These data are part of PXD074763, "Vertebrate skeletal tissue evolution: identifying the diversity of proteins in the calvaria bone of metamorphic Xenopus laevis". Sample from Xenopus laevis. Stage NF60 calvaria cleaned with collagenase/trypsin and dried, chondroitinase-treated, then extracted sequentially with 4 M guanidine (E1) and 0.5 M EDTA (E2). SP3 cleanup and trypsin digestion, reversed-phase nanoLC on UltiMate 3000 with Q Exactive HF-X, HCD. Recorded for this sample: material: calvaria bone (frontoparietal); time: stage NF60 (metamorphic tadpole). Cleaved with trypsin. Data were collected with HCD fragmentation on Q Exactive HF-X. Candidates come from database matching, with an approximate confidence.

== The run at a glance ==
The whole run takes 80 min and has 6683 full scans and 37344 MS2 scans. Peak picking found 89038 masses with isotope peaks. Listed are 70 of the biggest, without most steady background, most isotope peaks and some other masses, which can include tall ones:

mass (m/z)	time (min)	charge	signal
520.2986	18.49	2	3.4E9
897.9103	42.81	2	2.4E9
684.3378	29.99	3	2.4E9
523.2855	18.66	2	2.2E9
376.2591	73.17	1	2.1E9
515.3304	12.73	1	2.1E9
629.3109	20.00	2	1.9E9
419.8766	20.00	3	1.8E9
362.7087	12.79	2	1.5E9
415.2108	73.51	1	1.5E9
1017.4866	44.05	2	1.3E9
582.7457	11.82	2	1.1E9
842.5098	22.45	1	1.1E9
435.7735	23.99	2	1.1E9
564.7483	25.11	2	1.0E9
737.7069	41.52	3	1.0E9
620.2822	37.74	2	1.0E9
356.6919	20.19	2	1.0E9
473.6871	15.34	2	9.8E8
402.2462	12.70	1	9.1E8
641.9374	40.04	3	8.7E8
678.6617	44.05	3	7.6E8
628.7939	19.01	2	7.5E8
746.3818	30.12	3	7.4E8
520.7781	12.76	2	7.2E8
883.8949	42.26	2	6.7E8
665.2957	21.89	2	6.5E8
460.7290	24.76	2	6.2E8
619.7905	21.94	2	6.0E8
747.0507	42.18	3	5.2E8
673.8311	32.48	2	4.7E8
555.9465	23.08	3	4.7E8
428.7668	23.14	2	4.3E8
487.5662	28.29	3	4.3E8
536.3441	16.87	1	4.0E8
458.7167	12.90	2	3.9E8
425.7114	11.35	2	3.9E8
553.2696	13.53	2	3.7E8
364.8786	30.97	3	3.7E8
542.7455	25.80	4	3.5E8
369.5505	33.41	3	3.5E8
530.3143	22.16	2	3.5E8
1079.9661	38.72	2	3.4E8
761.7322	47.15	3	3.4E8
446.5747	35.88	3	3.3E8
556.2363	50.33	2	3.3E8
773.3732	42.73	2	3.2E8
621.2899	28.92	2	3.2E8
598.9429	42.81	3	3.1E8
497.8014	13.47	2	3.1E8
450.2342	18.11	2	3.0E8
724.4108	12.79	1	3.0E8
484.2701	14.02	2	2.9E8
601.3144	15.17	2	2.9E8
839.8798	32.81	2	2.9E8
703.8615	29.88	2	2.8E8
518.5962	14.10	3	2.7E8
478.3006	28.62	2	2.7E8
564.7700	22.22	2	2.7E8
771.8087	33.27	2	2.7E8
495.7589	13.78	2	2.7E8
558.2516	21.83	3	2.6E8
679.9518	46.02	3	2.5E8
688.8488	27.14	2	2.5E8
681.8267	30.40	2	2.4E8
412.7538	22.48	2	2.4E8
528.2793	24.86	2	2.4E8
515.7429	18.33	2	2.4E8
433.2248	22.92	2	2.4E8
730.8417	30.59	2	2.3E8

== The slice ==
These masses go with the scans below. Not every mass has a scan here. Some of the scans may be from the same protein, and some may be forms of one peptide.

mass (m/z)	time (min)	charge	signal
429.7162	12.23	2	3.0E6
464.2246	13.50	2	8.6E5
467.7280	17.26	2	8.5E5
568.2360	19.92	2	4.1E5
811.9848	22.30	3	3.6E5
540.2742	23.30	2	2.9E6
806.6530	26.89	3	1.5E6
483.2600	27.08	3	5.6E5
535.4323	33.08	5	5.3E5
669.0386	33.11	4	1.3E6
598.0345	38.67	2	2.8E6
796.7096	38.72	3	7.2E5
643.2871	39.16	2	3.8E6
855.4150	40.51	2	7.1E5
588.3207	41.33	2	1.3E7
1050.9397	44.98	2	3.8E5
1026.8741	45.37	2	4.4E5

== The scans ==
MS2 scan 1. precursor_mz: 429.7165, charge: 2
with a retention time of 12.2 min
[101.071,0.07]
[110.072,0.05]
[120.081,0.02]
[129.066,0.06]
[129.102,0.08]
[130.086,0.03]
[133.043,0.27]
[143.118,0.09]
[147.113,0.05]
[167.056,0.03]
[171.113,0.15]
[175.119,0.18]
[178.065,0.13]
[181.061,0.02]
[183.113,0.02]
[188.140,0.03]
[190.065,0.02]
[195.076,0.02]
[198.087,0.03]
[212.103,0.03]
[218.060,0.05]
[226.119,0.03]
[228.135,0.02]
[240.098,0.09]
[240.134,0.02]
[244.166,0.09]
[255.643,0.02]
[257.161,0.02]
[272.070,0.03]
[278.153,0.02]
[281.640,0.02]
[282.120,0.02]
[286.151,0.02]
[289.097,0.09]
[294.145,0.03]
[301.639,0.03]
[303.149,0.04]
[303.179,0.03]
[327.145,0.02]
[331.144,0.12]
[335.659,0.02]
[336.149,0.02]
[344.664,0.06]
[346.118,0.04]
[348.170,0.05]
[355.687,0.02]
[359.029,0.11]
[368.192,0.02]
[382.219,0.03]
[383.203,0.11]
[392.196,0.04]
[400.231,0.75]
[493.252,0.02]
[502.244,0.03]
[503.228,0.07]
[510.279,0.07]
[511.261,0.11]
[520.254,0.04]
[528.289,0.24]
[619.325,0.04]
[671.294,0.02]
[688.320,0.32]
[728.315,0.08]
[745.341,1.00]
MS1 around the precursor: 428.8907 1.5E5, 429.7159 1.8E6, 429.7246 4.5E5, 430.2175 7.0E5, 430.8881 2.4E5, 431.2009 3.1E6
Fragment annotation: 175.12: y1 | 303.18: y2 | 400.23: y3 | 528.29: y4 | 688.32: y5 | 344.66: y5++ | 745.34: y6 | 171.11: b2 | 331.14: b3 | 286.15: y2-NH3 | 382.22: y3-H2O | 383.20: y3-NH3 | 510.28: y4-H2O | 511.26: y4-NH3 | 671.29: y5-NH3 | 336.15: y5-NH3++ | 728.32: y6-NH3 | 143.12: a2 | 303.15: a3 | 190.07: int. GC[+57.0215]-CO | 218.06: int. GC[+57.0215] | 226.12: int. QP | 289.10: int. C[+57.0215]Q | 346.12: int. GC[+57.0215]Q | 101.07: Q immonium | 133.04: C(cam) immonium
Sequence: LGC[+57.0215]QPQR
Match confidence: 99%

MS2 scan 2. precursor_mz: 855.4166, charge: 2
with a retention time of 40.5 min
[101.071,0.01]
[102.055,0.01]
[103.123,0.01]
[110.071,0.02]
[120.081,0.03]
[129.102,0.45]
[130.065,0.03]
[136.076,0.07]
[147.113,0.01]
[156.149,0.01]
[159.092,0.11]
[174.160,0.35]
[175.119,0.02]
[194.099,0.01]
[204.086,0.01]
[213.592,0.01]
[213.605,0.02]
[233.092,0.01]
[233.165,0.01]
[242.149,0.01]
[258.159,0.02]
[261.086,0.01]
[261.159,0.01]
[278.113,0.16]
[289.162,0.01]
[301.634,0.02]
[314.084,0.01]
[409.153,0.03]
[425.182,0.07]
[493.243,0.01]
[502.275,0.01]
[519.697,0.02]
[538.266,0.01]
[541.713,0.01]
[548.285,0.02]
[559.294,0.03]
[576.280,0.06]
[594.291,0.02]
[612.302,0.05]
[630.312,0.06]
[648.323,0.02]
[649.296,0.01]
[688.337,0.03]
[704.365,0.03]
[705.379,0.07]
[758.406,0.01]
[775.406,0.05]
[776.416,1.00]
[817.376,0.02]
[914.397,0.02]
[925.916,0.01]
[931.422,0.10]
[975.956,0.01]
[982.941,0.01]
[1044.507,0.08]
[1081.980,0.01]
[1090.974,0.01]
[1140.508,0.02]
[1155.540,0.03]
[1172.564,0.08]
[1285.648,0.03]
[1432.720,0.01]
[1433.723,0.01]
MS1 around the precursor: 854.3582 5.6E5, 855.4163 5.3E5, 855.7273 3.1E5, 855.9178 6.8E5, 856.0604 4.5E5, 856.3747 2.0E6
Fragment annotation: 175.12: y1 | 289.16: y2 | 502.28: y4 | 559.29: y5 | 688.34: y6 | 817.38: y7 | 931.42: y8 | 1044.51: y9 | 1172.56: y10 | 1285.65: y11 | 1432.72: y12 | 278.11: b2 | 425.18: b3 | 538.27: b4 | 914.40: y8-NH3 | 1155.54: y10-NH3 | 261.09: b2-NH3 | 649.30: b5-NH3 | 101.07: Q immonium | 102.06: E immonium | 120.08: F immonium | 136.08: Y immonium | 1433.72: y12 M+1
Sequence: YNFLQINEEGNVNR
Match confidence: 99%

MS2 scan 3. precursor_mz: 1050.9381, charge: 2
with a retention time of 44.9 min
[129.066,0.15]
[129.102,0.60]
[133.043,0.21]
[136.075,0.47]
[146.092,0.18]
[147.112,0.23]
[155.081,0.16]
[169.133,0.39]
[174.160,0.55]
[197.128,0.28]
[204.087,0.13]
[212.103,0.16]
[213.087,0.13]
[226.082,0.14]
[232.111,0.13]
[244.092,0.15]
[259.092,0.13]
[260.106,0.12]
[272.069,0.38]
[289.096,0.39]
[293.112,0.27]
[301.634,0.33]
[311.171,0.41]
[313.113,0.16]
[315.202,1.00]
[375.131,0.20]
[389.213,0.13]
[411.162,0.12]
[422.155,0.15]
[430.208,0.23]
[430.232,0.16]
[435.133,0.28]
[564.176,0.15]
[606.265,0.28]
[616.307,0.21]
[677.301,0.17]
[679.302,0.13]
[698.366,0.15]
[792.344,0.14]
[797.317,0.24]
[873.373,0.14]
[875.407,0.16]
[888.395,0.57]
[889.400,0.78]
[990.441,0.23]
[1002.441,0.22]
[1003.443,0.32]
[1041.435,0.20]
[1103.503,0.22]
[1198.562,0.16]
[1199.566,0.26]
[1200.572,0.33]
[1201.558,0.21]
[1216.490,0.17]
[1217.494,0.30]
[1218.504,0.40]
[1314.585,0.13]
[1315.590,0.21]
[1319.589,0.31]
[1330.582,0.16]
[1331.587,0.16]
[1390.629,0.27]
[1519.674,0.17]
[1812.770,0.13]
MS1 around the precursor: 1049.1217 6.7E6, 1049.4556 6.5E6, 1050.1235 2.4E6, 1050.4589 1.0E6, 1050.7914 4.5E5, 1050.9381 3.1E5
Fragment annotation: 147.11: y1 | 315.20: y3 | 430.23: y4 | 616.31: y5 | 875.41: y7 | 990.44: y8 | 1319.59: y11 | 1390.63: y12 | 1519.67: y13 | 289.10: b2 | 129.10: y1-H2O | 272.07: b2-NH3 | 435.13: b3-NH3 | 564.18: b4-NH3 | 1041.44: precursor-H2O++ | 375.13: int. DC[+57.0215]V | 422.16: int. YEE | 133.04: C(cam) immonium | 136.08: Y immonium
Sequence: QC[+57.0215]YEEATDIDC[+57.0215]VWDPAK as its M+1 isotope
Match confidence: 99%

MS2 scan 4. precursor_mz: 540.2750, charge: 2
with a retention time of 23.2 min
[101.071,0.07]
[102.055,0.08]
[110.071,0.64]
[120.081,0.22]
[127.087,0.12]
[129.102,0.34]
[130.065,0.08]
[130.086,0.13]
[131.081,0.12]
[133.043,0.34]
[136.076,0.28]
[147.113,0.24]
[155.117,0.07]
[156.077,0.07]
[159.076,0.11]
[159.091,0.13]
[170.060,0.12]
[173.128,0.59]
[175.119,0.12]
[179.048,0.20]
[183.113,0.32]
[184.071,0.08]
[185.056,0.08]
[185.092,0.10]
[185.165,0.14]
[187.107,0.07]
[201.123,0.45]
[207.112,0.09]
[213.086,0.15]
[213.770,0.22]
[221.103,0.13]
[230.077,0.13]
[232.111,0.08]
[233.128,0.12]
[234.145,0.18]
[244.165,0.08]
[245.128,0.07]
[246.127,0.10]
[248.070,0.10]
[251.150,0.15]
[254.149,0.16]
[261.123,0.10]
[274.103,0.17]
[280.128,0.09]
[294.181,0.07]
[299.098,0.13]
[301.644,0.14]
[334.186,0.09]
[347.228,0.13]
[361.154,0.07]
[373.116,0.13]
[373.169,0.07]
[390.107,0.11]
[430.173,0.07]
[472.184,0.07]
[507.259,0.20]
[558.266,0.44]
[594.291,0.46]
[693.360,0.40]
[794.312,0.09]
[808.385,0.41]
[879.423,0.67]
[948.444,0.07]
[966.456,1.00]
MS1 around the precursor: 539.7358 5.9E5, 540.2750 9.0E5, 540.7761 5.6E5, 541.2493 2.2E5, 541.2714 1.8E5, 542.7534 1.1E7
Fragment annotation: 147.11: y1 | 234.15: y2 | 347.23: y3 | 507.26: y4 | 594.29: y5 | 693.36: y6 | 808.39: y7 | 879.42: y8 | 966.46: y9 | 201.12: b2 | 129.10: y1-H2O | 130.09: y1-NH3 | 948.44: y9-H2O | 183.11: b2-H2O | 254.15: b3-H2O | 173.13: a2 | 244.17: a3 | 131.08: int. SA-CO | 159.08: int. SA | 187.11: int. VS | 248.07: int. SC[+57.0215] | 274.10: int. SAD | 361.15: int. SC[+57.0215]L | 373.17: int. SADV | 133.04: C(cam) immonium
Sequence: ISADVSC[+57.0215]LSK
Match confidence: 99%

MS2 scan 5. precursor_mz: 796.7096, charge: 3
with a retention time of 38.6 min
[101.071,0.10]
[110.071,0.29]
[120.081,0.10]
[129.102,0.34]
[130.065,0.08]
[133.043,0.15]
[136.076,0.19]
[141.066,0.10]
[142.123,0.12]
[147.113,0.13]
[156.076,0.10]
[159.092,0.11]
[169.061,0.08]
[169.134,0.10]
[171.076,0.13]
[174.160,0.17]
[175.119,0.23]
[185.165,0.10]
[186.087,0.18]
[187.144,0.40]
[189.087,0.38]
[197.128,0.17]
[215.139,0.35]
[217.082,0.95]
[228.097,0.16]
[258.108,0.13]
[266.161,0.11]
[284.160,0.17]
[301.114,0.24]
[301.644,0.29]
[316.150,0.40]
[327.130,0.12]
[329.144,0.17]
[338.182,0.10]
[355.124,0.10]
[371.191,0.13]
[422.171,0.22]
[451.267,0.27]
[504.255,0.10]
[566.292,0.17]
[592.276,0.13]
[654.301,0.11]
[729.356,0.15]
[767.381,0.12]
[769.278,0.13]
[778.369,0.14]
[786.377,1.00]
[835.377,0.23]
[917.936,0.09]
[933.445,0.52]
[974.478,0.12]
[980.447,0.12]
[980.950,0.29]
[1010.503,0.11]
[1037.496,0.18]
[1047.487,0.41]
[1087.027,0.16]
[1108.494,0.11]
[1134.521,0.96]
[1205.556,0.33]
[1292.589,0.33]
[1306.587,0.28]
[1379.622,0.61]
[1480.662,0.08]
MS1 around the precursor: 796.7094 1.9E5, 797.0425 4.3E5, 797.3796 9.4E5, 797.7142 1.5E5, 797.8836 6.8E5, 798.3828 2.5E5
Fragment annotation: 147.11: y1 | 422.17: y3 | 592.28: y5 | 835.38: y7 | 1108.49: y9 | 1306.59: y11 | 786.38: y13++ | 980.45: y16++ | 217.08: b2 | 316.15: b3 | 129.10: y1-H2O | 189.09: a2 | 110.07: H immonium | 133.04: C(cam) immonium | 159.09: W immonium
Sequence: SEVLC[+57.0215]LDHKPTC[+57.0215]LGWGIC[+57.0215]DK
Match confidence: 99%

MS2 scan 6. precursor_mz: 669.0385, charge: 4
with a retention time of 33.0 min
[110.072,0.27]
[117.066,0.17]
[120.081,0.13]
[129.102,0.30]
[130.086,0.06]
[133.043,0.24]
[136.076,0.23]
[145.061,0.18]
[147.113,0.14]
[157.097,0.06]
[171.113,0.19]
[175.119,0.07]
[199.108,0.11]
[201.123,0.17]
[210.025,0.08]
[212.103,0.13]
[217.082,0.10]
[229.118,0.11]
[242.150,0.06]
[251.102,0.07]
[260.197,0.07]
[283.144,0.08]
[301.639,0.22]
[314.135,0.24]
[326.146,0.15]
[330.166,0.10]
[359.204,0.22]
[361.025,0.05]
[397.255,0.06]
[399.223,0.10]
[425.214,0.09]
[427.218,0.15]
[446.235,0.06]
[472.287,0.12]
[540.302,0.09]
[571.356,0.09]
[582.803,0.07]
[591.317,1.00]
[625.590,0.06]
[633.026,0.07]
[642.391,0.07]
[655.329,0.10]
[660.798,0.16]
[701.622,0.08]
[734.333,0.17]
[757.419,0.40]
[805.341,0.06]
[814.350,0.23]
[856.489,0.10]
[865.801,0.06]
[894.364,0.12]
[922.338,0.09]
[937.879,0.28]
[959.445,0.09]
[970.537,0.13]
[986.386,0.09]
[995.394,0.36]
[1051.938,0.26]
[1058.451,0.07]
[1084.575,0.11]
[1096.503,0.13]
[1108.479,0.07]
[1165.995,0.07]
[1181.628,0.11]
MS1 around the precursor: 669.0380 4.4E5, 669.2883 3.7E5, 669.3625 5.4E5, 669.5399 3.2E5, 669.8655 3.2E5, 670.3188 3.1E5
Fragment annotation: 147.11: y1 | 260.20: y2 | 397.26: y3 | 959.45: y7 | 1096.50: y8 | 660.80: y10++ | 734.33: y11++ | 814.35: y12++ | 894.36: y13++ | 995.39: y15++ | 1051.94: y16++ | 701.62: y16+++ | 1108.48: y17++ | 1166.00: y18++ | 633.03: y20++++ | 145.06: b2 | 129.10: y1-H2O | 130.09: y1-NH3 | 805.34: y12-H2O++ | 986.39: y15-H2O++ | 117.07: a2 | 314.14: int. PTD | 330.17: int. TDL | 427.22: int. PTDL | 540.30: int. PTDLL | 655.33: int. PTDLLD | 110.07: H immonium | 120.08: F immonium | 133.04: C(cam) immonium
Sequence: GSPTDLLDSC[+57.0215]C[+57.0215]FSHHC[+57.0215]C[+57.0215]IEHLK
Match confidence: 99%
Probably mixed in: GVPNNVDAVLPSR, charge 2, m/z 669.36; its peaks: 157.10: b2 | 175.12: y1 | 359.20: y3 | 472.29: y4 | 571.36: y5 | 642.39: y6 | 757.42: y7 | 856.49: y8 | 970.54: y9 | 1084.58: y10 | 1181.63: y11

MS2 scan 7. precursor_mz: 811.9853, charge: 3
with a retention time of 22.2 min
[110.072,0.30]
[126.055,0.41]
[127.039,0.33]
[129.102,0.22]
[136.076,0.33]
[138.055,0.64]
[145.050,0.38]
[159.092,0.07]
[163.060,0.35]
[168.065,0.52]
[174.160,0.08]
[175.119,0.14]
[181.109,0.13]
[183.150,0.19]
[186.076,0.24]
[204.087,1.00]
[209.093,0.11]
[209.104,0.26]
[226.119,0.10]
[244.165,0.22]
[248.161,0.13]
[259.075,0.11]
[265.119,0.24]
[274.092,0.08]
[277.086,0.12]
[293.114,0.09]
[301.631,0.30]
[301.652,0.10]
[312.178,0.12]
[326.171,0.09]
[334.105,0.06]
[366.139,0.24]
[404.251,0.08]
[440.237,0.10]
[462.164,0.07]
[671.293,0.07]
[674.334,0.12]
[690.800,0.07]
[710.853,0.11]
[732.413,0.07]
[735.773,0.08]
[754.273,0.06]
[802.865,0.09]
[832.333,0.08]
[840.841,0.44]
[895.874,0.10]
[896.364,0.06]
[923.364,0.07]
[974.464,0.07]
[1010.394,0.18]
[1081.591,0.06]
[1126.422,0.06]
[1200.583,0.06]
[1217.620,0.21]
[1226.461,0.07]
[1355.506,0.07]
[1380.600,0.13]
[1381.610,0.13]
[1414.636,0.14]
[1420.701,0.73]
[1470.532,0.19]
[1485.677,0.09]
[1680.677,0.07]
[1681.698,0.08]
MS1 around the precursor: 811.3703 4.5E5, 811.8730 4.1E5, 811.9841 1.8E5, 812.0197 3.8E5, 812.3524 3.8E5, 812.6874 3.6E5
Fragment annotation: 175.12: y1 | 312.18: y2 | 440.24: y3 | 923.36: y6 | 1010.39: y7 | 1226.46: y9 | 1355.51: y10 | 1470.53: y11 | 735.77: y11++ | 1680.68: y13 | 840.84: y13++ | 293.11: b2 | 754.27: b6 | 832.33: y13-NH3++ | 895.87: y14-H2O++ | 896.36: y14-NH3++ | 265.12: a2 | 326.17: int. PID | 334.11: int. M[+15.9949]EG | 462.16: int. M[+15.9949]EGQ | 671.29: int. PIDETD | 110.07: H immonium | 136.08: Y immonium
Sequence: YEM[+15.9949]EGQPIDETDSC[+57.0215]C[+57.0215]YQHR
Match confidence: 99%

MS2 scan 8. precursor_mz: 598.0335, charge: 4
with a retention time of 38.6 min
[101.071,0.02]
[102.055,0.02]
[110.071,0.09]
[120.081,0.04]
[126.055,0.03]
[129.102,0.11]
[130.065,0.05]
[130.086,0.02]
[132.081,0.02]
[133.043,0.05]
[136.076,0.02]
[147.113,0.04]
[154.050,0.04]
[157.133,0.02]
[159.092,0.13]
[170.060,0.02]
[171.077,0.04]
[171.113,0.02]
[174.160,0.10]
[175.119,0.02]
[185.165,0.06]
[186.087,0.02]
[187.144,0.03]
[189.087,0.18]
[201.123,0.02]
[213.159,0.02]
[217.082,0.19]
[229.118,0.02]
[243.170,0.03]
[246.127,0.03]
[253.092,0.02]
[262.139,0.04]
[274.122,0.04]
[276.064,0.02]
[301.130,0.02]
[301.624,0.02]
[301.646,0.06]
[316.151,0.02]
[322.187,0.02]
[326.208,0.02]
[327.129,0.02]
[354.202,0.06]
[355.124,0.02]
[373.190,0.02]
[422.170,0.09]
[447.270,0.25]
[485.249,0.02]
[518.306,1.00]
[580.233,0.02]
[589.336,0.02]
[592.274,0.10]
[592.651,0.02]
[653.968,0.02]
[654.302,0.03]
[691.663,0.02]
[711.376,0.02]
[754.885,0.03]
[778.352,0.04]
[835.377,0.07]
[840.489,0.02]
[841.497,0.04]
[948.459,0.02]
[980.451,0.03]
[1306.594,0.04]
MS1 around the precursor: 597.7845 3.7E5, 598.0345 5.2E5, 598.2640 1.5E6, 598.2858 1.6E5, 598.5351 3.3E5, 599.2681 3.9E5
Fragment annotation: 147.11: y1 | 262.14: y2 | 422.17: y3 | 592.27: y5 | 778.35: y6 | 835.38: y7 | 948.46: y8 | 1306.59: y11 | 980.45: y16++ | 653.97: y16+++ | 691.66: y17+++ | 217.08: b2 | 316.15: b3 | 129.10: y1-H2O | 130.09: y1-NH3 | 189.09: a2 | 301.13: int. GWG | 373.19: int. VLC[+57.0215] | 102.06: E immonium | 110.07: H immonium | 133.04: C(cam) immonium | 159.09: W immonium | 654.30: y16+++ M+1
Sequence: SEVLC[+57.0215]LDHKPTC[+57.0215]LGWGIC[+57.0215]DK as its M+1 isotope
Match confidence: 99%

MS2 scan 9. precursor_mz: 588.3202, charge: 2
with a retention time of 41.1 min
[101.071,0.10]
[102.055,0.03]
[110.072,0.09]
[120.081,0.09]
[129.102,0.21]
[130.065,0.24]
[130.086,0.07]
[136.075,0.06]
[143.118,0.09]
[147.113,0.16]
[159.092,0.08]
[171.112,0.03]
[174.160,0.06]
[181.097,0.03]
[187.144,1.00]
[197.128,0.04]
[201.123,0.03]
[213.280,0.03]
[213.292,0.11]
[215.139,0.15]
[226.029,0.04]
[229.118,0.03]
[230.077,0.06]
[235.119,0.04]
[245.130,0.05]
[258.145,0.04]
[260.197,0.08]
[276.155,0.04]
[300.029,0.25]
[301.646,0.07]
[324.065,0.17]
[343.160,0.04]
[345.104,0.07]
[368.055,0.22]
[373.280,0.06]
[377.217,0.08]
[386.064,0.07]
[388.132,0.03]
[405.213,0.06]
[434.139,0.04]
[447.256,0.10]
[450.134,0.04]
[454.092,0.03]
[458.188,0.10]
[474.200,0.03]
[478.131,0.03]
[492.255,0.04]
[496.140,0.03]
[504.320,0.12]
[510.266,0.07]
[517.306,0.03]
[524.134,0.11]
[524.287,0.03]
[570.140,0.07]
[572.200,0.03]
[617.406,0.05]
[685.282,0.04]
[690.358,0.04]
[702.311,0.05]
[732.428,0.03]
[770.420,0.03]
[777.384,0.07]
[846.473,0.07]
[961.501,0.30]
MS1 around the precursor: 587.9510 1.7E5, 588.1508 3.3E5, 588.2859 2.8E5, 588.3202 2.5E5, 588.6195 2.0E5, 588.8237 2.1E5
Fragment annotation: 147.11: y1 | 260.20: y2 | 373.28: y3 | 504.32: y4 | 617.41: y5 | 732.43: y6 | 846.47: y7 | 961.50: y8 | 215.14: b2 | 129.10: y1-H2O | 130.09: y1-NH3 | 197.13: b2-H2O | 187.14: a2 | 343.16: int. LDN | 345.10: int. DND | 458.19: int. LDND | 474.20: int. NDIM
Sequence: TLDNDIMLIK
Match confidence: 99%

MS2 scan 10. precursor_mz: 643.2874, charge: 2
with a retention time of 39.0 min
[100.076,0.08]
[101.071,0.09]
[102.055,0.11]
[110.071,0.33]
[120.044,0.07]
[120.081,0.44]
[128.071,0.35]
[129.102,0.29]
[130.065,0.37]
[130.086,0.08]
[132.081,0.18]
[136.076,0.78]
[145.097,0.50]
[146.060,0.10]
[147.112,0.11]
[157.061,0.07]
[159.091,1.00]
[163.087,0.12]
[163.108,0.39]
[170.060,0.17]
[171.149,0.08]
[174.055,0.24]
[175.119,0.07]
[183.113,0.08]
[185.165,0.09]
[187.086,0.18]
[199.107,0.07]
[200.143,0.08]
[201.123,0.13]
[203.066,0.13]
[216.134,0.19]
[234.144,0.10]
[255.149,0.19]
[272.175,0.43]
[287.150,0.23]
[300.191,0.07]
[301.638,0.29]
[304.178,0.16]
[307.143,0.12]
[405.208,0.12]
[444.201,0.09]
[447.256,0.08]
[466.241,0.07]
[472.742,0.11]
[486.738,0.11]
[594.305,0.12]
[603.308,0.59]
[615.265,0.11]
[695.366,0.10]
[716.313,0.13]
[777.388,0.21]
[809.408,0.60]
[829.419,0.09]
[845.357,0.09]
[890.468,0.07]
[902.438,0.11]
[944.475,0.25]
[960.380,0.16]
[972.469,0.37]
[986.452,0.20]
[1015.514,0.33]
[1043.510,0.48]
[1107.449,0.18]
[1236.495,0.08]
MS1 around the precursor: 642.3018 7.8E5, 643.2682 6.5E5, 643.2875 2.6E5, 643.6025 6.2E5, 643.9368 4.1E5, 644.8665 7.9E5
Fragment annotation: none made
Sequence: no peptide assigned

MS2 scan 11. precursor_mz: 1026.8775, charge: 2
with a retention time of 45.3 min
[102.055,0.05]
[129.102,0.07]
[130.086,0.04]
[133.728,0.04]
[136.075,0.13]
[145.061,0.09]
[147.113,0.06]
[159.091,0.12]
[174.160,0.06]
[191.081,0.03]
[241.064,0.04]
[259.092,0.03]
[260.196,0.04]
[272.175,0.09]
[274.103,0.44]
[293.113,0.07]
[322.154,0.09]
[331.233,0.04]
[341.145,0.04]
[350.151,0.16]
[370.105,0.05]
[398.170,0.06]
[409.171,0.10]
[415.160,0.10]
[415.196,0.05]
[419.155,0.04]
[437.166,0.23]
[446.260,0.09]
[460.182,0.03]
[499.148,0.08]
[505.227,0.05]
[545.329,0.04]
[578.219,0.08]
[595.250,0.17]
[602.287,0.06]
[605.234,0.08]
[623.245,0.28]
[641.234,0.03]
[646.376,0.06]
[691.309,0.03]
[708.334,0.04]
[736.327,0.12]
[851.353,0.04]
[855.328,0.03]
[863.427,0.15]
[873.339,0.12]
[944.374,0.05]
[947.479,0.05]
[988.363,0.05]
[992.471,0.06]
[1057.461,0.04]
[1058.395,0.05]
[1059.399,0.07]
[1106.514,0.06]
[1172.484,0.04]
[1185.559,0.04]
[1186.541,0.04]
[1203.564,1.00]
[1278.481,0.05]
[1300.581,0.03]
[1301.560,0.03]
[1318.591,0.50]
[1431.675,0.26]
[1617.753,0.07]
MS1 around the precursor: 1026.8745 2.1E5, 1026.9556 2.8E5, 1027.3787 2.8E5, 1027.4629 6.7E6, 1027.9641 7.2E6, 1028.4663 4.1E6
Fragment annotation: 147.11: y1 | 1058.40: y9 | 1278.48: y11 | 241.06: b2 | 370.11: b3 | 499.15: b4 | 129.10: y1-H2O | 130.09: y1-NH3 | 102.06: E immonium | 136.08: Y immonium
Sequence: C[+39.9949]PEEFEGYGC[+57.0215]YC[+57.0215]GQEGK
Match confidence: 40%

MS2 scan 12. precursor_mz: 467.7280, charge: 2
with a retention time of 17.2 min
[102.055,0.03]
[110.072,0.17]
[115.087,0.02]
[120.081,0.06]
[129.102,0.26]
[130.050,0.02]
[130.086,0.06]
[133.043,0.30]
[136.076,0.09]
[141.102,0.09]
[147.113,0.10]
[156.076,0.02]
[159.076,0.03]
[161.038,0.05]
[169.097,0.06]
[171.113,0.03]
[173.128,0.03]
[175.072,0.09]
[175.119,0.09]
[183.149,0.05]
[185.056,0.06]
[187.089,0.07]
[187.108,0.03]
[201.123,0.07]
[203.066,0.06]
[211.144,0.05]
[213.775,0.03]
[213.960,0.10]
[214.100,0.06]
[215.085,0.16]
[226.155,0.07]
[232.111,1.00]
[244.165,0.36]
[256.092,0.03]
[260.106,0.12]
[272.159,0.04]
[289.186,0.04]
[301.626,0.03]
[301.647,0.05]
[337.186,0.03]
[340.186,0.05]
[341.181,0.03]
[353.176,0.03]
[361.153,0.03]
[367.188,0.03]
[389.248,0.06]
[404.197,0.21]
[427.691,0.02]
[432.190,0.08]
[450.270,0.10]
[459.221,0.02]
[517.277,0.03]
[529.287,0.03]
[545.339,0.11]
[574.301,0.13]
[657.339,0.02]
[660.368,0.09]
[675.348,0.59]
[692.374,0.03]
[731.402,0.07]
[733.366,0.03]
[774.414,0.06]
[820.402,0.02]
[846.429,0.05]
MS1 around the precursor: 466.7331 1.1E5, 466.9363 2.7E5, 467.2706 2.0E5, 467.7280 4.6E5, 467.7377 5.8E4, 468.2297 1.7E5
Fragment annotation: 147.11: y1 | 244.17: y2 | 404.20: y3 | 517.28: y4 | 574.30: y5 | 675.35: y6 | 774.41: y7 | 260.11: b2 | 361.15: b3 | 129.10: y1-H2O | 130.09: y1-NH3 | 226.16: y2-H2O | 657.34: y6-H2O | 133.04: a1 | 232.11: a2 | 159.08: int. TG | 171.11: int. GL | 173.13: int. VT-CO | 201.12: int. VT | 272.16: int. TGL | 432.19: int. TGLC[+57.0215]
Sequence: C[+57.0215]VTGLC[+57.0215]PK
Match confidence: 99%

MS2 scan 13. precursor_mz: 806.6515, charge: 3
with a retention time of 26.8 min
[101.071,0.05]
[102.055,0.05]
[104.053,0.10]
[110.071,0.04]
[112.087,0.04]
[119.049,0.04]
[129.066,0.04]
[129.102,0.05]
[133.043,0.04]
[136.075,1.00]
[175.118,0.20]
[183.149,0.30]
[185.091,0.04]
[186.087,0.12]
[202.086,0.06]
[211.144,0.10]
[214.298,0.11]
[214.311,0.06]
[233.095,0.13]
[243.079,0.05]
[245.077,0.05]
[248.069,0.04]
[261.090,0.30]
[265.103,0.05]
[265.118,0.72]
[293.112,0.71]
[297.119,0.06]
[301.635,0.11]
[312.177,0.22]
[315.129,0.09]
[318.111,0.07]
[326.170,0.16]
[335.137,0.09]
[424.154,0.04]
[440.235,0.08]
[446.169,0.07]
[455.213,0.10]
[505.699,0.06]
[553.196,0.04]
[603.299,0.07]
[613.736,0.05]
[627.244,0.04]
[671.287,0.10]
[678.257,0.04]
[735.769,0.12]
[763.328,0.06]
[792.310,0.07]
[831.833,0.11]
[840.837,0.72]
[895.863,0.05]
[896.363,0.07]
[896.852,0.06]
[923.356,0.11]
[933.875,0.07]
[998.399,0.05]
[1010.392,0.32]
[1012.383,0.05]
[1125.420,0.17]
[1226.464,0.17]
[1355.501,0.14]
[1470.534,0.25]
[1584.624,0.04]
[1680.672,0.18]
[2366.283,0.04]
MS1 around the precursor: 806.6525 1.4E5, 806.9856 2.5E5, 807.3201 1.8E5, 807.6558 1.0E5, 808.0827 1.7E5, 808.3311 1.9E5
Compared with scan 7, the neutral mass is about 16.00 Da lighter. The peaks in common include scan 7's y6, y7, y9, y10, y11, y11++, y13 and y13++.
Fragment annotation: 175.12: y1 | 312.18: y2 | 440.24: y3 | 603.30: y4 | 763.33: y5 | 923.36: y6 | 1010.39: y7 | 505.70: y7++ | 1125.42: y8 | 1226.46: y9 | 613.74: y9++ | 1355.50: y10 | 678.26: y10++ | 1470.53: y11 | 735.77: y11++ | 792.31: y12++ | 1680.67: y13 | 840.84: y13++ | 293.11: b2 | 424.15: b3 | 553.20: b4 | 831.83: y13-H2O++ | 895.86: y14-H2O++ | 265.12: a2 | 183.15: int. PI-CO | 186.09: int. GQ | 211.14: int. PI | 233.10: int. EM-CO | 243.08: int. EM-H2O | 245.08: int. DE | 248.07: int. SC[+57.0215] | 261.09: int. EM | 297.12: int. EGQ-H2O | 315.13: int. EGQ | 318.11: int. MEG | 326.17: int. PID | 446.17: int. MEGQ | 455.21: int. PIDE | 671.29: int. PIDETD | 101.07: Q immonium | 102.06: E immonium | 104.05: M immonium | 110.07: H immonium | 112.09: R-NH3 immonium | 133.04: C(cam) immonium | 136.08: Y immonium | 896.36: y14-H2O++ M+1
Sequence: YEMEGQPIDETDSC[+57.0215]C[+57.0215]YQHR
Match confidence: 99%

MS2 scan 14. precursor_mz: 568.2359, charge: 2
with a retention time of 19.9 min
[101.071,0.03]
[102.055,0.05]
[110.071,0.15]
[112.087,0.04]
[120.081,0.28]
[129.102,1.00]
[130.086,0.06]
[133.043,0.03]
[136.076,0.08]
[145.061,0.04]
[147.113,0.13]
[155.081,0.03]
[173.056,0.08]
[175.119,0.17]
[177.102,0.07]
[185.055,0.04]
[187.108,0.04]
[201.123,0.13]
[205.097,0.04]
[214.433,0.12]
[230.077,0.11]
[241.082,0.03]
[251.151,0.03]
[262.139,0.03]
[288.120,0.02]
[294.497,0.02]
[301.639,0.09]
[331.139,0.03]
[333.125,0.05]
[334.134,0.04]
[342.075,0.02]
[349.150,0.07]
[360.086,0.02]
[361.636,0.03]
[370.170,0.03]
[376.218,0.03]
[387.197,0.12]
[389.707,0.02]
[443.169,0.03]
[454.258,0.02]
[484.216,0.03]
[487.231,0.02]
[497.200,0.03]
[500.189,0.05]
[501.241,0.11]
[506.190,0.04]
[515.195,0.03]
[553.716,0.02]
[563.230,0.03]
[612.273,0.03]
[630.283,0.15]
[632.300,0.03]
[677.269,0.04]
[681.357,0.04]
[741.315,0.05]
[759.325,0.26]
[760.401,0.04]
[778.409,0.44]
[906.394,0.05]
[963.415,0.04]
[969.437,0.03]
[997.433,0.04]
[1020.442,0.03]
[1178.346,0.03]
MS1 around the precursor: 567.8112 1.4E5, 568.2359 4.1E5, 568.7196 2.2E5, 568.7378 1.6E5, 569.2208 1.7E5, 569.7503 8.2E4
Fragment annotation: 175.12: y1 | 387.20: y3 | 501.24: y4 | 630.28: y5 | 759.33: y6 | 906.39: y7 | 963.42: y8 | 1020.44: y9 | 173.06: b2 | 230.08: b3 | 506.19: b5 | 370.17: y3-NH3 | 484.22: y4-NH3 | 612.27: y5-H2O | 741.32: y6-H2O | 145.06: a2 | 102.06: E immonium | 112.09: R-NH3 immonium | 120.08: F immonium
Sequence: N[+0.9840]GGFEENPDR
Match confidence: 99%

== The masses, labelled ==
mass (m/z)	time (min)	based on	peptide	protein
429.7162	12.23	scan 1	LGC[+57.0215]QPQR	oc90.L
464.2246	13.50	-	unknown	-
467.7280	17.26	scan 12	C[+57.0215]VTGLC[+57.0215]PK	oc90.L
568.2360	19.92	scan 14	N[+0.9840]GGFEENPDR	a variant or close relative of oc90.L
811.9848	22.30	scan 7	YEM[+15.9949]EGQPIDETDSC[+57.0215]C[+57.0215]YQHR	oc90.L
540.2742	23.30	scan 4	ISADVSC[+57.0215]LSK	oc90.L
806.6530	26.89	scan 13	YEMEGQPIDETDSC[+57.0215]C[+57.0215]YQHR	oc90.L
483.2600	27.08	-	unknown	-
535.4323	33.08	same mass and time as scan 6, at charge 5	GSPTDLLDSC[+57.0215]C[+57.0215]FSHHC[+57.0215]C[+57.0215]IEHLK	oc90.L
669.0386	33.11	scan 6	GSPTDLLDSC[+57.0215]C[+57.0215]FSHHC[+57.0215]C[+57.0215]IEHLK	oc90.L
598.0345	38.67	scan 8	SEVLC[+57.0215]LDHKPTC[+57.0215]LGWGIC[+57.0215]DK as its M+1 isotope	oc90.L
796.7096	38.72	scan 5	SEVLC[+57.0215]LDHKPTC[+57.0215]LGWGIC[+57.0215]DK	oc90.L
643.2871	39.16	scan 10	unknown	-
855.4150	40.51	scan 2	YNFLQINEEGNVNR	oc90.L
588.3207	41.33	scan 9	TLDNDIMLIK	Trypsin (P00761) of Sus scrofa, a contaminant
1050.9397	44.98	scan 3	QC[+57.0215]YEEATDIDC[+57.0215]VWDPAK as its M+1 isotope	oc90.L
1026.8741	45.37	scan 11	C[+39.9949]PEEFEGYGC[+57.0215]YC[+57.0215]GQEGK (only a guess)	oc90.L, if the peptide is right

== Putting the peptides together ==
- Scans 1, 2, 3, 4, 5, 6, 7, 8, 12, 13 and 14: 9 peptides of Otoconin-90 (oc90.L, A0A8J1KWD0) or of its close relatives. Scan 11 may belong here too.